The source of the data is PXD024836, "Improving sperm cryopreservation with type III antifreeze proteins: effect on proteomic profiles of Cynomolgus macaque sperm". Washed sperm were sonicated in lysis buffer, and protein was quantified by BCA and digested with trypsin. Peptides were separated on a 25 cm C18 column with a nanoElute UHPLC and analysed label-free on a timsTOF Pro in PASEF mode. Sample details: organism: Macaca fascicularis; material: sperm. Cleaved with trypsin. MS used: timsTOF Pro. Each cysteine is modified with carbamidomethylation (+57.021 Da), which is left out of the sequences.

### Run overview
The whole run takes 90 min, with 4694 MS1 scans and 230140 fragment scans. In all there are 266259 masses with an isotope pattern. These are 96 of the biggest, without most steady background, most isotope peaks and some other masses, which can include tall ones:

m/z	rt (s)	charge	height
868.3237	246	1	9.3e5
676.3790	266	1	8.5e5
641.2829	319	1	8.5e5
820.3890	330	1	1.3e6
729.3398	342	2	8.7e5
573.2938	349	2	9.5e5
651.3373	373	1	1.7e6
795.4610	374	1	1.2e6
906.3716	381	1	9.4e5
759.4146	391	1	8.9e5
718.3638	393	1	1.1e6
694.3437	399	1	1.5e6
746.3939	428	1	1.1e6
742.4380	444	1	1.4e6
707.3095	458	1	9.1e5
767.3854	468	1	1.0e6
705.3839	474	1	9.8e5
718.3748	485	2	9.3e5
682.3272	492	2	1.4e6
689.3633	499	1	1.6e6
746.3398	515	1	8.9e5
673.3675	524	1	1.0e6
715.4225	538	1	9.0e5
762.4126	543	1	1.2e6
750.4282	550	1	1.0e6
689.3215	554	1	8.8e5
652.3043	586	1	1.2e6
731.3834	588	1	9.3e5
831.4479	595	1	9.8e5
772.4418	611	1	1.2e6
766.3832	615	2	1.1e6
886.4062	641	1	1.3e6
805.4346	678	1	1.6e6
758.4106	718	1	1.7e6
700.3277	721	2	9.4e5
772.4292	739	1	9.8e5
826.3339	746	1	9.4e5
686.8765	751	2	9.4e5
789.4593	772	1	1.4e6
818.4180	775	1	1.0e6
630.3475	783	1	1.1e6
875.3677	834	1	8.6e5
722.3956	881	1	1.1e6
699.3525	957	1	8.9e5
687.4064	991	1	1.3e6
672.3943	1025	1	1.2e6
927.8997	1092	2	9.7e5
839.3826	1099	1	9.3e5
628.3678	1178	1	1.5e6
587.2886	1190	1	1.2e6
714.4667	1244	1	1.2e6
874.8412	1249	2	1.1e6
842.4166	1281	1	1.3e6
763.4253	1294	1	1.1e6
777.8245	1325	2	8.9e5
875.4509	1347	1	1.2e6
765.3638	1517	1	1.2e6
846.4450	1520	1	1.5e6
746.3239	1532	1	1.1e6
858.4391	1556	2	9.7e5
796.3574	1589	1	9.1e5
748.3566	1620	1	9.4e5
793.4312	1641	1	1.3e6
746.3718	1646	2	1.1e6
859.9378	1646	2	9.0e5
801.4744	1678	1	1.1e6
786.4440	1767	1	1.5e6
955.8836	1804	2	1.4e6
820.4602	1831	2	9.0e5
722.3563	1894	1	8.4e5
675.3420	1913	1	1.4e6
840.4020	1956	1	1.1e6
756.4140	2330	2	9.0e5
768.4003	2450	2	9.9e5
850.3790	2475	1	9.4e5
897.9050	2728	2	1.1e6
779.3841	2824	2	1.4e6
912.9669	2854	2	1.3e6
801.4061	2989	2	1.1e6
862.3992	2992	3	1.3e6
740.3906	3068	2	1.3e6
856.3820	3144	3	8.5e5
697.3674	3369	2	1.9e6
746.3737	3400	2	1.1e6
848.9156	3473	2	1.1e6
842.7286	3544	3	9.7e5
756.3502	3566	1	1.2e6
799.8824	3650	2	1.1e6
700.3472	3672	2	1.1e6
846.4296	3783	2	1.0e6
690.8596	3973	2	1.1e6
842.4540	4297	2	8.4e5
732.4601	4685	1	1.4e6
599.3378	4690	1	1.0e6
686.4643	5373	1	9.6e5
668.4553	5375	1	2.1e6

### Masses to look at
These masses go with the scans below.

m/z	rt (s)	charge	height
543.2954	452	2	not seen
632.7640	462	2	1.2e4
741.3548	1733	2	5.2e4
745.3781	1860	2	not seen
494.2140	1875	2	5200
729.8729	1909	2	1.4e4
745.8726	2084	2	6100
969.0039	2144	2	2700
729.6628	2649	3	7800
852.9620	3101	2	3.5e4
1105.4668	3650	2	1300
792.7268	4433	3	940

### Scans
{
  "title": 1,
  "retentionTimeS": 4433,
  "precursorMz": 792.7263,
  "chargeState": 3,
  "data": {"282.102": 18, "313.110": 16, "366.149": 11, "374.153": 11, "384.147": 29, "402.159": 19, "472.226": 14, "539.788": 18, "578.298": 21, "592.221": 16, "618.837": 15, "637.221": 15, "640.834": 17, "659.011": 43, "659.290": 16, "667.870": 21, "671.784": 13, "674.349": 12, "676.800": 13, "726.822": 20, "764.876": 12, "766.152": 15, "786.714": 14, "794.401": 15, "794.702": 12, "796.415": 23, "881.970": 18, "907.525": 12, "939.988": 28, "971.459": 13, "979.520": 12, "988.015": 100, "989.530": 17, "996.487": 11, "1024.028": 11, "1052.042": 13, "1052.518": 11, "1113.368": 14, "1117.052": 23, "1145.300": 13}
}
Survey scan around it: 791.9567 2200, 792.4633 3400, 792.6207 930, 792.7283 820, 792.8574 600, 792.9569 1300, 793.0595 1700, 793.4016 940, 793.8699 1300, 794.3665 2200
Rank 1: GSEGAPDTGYLWHVPLTFITSK, low
Ions assigned: 313.11 = b4-H2O, 384.15 = b5-H2O, 402.16 = b5, 726.82 = b14-H2O²⁺, 881.97 = y15²⁺, 979.52 = y17-NH3²⁺, 988.02 = y17²⁺, 1052.04 = y19²⁺

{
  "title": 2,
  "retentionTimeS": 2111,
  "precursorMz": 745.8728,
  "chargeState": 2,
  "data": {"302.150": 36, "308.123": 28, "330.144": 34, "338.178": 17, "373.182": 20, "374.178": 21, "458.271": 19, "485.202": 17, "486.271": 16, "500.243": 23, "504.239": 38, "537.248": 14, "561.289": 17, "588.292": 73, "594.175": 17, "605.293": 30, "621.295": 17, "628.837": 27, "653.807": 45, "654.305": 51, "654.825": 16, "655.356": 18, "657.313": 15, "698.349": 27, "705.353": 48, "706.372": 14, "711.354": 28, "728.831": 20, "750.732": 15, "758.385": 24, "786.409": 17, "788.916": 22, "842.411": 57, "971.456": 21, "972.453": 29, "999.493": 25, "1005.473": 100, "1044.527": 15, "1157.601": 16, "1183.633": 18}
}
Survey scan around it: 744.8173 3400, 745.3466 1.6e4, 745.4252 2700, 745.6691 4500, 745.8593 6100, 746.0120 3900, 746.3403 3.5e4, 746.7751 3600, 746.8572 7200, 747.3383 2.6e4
Rank 1: ALMGLYHGQ(+0.98)VLCK, high
Ions assigned: 302.15 = internal LMG, 486.27 = b5, 588.29 = y10²⁺, 653.81 = y11²⁺, 654.31 = y11²⁺ isotope, 705.35 = y6, 842.41 = y7, 972.45 = b9, 1005.47 = y8

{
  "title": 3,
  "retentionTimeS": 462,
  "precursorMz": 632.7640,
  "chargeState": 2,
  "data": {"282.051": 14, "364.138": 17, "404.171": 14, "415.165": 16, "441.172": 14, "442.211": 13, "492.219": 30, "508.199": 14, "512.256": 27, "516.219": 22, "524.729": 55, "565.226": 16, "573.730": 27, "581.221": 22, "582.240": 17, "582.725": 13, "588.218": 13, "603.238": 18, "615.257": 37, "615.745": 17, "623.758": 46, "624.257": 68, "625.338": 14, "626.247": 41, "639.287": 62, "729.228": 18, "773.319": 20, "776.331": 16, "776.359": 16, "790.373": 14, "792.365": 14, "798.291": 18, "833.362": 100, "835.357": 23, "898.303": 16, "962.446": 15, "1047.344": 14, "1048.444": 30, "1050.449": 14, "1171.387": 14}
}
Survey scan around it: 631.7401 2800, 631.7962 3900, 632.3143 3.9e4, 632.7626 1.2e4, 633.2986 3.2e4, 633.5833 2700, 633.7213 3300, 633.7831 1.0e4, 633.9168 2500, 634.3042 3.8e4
Rank 1: TDSQGHFCGQK, very high
Ions assigned: 492.22 = y4, 516.22 = y9-NH3²⁺, 524.73 = y9²⁺, 573.73 = y10-NH3²⁺, 582.24 = y10²⁺, 623.76 = parent-H2O²⁺, 624.26 = parent-NH3²⁺, 626.25 = b6, 639.29 = y5, 773.32 = b7, 776.33 = y6, 833.36 = y7, 1048.44 = y9

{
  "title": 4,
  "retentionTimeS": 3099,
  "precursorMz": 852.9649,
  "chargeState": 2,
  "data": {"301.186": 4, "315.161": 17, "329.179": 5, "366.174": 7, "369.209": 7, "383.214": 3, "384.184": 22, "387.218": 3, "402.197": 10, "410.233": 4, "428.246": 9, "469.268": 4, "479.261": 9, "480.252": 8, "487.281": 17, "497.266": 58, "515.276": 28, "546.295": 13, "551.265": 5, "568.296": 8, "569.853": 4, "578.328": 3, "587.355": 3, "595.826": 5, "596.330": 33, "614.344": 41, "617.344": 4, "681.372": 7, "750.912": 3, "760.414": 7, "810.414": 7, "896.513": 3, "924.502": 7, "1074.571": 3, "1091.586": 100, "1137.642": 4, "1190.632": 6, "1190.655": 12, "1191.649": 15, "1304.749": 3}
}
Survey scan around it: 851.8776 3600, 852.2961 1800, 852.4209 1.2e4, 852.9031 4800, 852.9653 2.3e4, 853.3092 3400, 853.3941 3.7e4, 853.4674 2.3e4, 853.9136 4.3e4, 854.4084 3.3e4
Rank 1: SVQSIVPALEIANAHR, very high
Ions assigned: 315.16 = b3, 329.18 = internal QSI, 383.21 = y3, 384.18 = b4-H2O, 402.20 = b4, 428.25 = internal VQSI, 487.28 = a5, 497.27 = b5-H2O, 515.28 = b5, 546.30 = y10²⁺, 551.27 = y5-NH3, 568.30 = y5, 595.83 = y11²⁺, 596.33 = b6-H2O, 614.34 = b6, 681.37 = y6, 750.91 = y14-H2O²⁺, 810.41 = y7, 1074.57 = y10-NH3, 1091.59 = y10, 1137.64 = b11, 1190.66 = y11, 1191.65 = b12-NH3

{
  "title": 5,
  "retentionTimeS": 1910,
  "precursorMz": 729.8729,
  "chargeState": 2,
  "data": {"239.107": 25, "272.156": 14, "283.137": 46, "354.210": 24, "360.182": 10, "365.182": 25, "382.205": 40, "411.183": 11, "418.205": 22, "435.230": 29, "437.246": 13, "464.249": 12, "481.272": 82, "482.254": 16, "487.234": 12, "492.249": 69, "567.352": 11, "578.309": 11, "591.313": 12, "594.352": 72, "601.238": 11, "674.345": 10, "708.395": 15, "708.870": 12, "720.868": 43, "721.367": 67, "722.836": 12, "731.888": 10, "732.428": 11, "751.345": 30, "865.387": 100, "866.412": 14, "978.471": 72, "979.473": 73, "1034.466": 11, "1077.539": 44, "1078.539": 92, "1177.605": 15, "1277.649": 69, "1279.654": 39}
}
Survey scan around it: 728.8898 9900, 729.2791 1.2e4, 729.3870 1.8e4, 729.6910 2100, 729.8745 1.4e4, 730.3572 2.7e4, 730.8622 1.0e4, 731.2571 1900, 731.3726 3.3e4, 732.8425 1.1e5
Rank 1: QAT(-18.01)VVLNCVGPYR, low
Ions assigned: 283.14 = b3, 354.21 = a4, 365.18 = b4-NH3, 382.21 = b4, 418.21 = y3-NH3, 435.23 = y3, 464.25 = b5-NH3, 481.27 = b5, 492.25 = y4, 591.31 = y5, 594.35 = b6, 708.40 = b7, 720.87 = parent-H2O²⁺, 721.37 = parent-H2O²⁺ isotope, 751.35 = y6, 865.39 = y7, 978.47 = y8, 979.47 = y8 isotope, 1077.54 = y9

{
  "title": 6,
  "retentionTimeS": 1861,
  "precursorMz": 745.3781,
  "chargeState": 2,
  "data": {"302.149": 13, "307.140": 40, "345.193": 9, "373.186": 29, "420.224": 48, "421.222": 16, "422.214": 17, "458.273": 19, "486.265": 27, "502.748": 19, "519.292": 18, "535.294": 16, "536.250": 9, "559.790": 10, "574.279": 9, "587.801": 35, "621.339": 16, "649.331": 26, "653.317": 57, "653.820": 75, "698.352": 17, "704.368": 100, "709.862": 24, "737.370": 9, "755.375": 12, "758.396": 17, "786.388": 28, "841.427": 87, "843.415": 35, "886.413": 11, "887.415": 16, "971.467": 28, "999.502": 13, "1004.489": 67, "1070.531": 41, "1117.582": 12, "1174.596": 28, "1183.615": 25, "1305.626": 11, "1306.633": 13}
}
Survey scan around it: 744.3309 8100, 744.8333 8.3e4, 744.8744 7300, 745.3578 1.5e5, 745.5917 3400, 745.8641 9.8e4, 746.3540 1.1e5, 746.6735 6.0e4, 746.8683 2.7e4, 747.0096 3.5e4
Compared with scan 2, this peptide measures about 0.99 Da lighter. Recurring here: that scan's b5. Moved by the same mass, divided by the ion's charge: that scan's b9 to 971.47, y6 to 704.37, y7 to 841.43, y8 to 1004.49, y10²⁺ to 587.80.
Rank 1: ALMGLYHGQVLCK, very high
Ions assigned: 302.15 = internal LMG, 307.14 = y2, 345.19 = a4, 373.19 = b4, 420.22 = y3, 421.22 = y7²⁺, 422.21 = b8²⁺, 458.27 = a5, 486.27 = b5, 502.75 = y8²⁺, 519.29 = y4, 587.80 = y10²⁺, 621.34 = a6, 649.33 = b6, 653.32 = y11²⁺, 653.82 = y11²⁺ isotope, 704.37 = y6, 709.86 = y12²⁺, 758.40 = a7, 786.39 = b7, 841.43 = y7, 843.42 = b8, 971.47 = b9, 1004.49 = y8, 1070.53 = b10, 1117.58 = y9, 1174.60 = y10, 1183.62 = b11, 1305.63 = y11, 1306.63 = y11 isotope

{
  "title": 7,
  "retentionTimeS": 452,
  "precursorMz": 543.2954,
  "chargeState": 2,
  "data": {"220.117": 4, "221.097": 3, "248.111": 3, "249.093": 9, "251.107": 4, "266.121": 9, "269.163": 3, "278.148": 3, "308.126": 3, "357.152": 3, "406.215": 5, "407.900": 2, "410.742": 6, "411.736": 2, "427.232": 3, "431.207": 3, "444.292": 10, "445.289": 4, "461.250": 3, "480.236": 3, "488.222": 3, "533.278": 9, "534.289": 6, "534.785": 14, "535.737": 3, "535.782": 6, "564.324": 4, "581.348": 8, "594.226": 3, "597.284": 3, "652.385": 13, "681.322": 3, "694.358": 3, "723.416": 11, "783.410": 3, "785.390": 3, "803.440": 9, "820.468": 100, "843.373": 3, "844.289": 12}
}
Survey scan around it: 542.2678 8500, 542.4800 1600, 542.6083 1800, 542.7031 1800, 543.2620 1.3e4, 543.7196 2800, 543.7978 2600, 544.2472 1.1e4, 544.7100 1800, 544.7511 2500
Rank 1: QHPAAHGVLR, very high
Ions assigned: 248.11 = b2-H2O, 249.09 = b2-NH3, 266.12 = b2, 410.74 = y8²⁺, 444.29 = y4, 488.22 = b5-NH3, 533.28 = internal PAAHGV, 534.29 = parent-H2O²⁺, 534.79 = parent-NH3²⁺, 564.32 = y5-NH3, 581.35 = y5, 652.39 = y6, 681.32 = b7-H2O, 723.42 = y7, 803.44 = y8-NH3, 820.47 = y8

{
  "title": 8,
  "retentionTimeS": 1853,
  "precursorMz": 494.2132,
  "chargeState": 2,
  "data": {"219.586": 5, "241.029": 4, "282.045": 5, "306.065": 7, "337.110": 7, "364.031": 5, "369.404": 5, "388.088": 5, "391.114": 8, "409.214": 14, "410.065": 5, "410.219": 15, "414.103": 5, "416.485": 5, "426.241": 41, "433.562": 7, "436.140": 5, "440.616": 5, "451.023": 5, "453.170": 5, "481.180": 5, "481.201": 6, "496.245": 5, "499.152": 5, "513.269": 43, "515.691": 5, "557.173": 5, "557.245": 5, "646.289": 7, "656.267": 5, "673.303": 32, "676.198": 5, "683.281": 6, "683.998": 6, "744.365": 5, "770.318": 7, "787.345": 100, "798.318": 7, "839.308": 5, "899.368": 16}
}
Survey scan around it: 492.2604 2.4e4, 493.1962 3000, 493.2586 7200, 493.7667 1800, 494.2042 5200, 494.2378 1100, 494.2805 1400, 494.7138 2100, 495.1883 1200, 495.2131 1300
Rank 1: AENCSPGPR, very high
Ions assigned: 409.21 = y4-NH3, 426.24 = y4, 496.25 = y5-NH3, 513.27 = y5, 673.30 = y6, 770.32 = y7-NH3, 787.35 = y7, 899.37 = y8-NH3

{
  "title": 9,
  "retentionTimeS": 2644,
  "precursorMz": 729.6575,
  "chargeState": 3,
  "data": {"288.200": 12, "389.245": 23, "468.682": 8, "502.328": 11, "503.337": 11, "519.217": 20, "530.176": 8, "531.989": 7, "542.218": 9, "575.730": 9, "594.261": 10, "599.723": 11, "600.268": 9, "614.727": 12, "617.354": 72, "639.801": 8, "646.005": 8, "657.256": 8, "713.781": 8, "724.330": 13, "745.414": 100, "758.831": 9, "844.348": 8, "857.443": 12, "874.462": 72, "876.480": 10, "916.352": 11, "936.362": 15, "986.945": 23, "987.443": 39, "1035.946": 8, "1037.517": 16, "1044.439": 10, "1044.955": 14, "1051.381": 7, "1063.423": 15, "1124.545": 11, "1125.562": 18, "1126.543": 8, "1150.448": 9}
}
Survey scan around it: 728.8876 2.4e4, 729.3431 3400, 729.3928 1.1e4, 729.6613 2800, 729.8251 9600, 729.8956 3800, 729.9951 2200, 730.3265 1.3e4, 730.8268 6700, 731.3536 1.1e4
Rank 1: VDPYHSCGFSYEQDLTLR, very high
Ions assigned: 288.20 = y2, 389.25 = y3, 502.33 = y4, 575.73 = b10²⁺, 594.26 = b5-H2O, 617.35 = y5, 657.26 = b11²⁺, 745.41 = y6, 874.46 = y7, 916.35 = b8, 986.95 = y16²⁺, 987.44 = y16²⁺ isotope, 1035.95 = y17-NH3²⁺, 1037.52 = y8, 1044.44 = y17²⁺, 1063.42 = b9, 1124.55 = y9, 1150.45 = b10

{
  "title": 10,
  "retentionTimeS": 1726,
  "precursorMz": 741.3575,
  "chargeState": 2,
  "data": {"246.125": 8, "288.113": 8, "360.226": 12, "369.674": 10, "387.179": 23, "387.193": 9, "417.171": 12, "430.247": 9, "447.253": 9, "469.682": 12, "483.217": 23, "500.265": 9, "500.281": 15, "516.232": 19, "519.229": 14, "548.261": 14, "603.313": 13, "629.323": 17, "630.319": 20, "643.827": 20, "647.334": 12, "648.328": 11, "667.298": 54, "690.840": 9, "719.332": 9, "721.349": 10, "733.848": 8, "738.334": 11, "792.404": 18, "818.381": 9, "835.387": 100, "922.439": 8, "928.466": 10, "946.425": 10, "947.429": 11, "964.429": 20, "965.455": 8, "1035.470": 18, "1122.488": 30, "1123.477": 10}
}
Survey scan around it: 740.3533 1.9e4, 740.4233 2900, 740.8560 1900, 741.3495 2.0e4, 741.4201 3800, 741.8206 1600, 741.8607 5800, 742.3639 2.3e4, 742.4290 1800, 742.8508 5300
Rank 1: VFISAEPAPSPETH, very high
Ions assigned: 360.23 = b3, 369.67 = y7²⁺, 447.25 = b4, 483.22 = y4, 500.28 = b5-H2O, 629.32 = b6-H2O, 647.33 = b6, 667.30 = y6, 738.33 = y7, 835.39 = y8, 946.43 = y9-H2O, 947.43 = y9-H2O isotope, 964.43 = y9, 1035.47 = y10, 1122.49 = y11

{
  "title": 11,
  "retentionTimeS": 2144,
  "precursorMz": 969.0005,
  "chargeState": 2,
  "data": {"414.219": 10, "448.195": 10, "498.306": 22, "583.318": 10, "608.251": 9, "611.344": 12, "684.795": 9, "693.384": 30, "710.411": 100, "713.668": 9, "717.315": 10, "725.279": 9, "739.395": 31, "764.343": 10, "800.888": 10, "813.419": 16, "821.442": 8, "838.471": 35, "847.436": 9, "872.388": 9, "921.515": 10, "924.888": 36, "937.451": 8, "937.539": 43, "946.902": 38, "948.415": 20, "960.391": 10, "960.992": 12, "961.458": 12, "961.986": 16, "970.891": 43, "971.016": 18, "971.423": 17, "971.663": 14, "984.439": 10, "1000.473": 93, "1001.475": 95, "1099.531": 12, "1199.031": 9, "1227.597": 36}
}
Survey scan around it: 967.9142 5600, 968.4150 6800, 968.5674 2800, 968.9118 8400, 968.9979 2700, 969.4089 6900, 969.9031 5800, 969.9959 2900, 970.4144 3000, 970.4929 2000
Rank 1: VVNIANVGAVPSGQDNINR, low
Ions assigned: 611.34 = b6, 693.38 = b7-NH3, 710.41 = b7, 821.44 = b9-NH3, 838.47 = b9, 937.54 = b10, 1000.47 = y9, 1001.48 = y9 isotope, 1099.53 = y10, 1227.60 = y12

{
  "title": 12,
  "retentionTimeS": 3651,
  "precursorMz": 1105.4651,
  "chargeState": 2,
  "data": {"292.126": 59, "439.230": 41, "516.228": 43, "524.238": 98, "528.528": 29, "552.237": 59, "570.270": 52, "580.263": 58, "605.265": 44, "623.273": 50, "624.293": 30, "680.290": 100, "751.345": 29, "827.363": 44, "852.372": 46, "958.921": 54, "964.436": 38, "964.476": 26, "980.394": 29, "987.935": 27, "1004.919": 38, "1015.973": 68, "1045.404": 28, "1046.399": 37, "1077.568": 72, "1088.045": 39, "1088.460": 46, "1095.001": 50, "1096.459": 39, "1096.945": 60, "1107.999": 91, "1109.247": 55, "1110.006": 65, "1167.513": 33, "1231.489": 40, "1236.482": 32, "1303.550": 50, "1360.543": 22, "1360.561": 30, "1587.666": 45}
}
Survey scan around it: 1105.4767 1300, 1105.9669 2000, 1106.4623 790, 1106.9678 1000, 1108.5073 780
Rank 1: MYSGLAQTGAWGCFDEFNR, low
Ions assigned: 605.27 = b6-H2O, 680.29 = y5, 751.35 = b7, 827.36 = y6, 1096.46 = parent-H2O²⁺, 1096.95 = parent-NH3²⁺, 1587.67 = y13

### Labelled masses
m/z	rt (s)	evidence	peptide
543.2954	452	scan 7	QHPAAHGVLR
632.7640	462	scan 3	TDSQGHFCGQK
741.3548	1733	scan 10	VFISAEPAPSPETH
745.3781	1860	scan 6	ALMGLYHGQVLCK
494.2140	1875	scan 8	AENCSPGPR
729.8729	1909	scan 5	QAT(-18.01)VVLNCVGPYR (uncertain)
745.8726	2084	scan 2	ALMGLYHGQ(+0.98)VLCK
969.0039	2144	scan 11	VVNIANVGAVPSGQDNINR (uncertain)
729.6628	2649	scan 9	VDPYHSCGFSYEQDLTLR
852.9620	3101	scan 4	SVQSIVPALEIANAHR
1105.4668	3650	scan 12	MYSGLAQTGAWGCFDEFNR (uncertain)
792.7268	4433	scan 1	GSEGAPDTGYLWHVPLTFITSK (uncertain)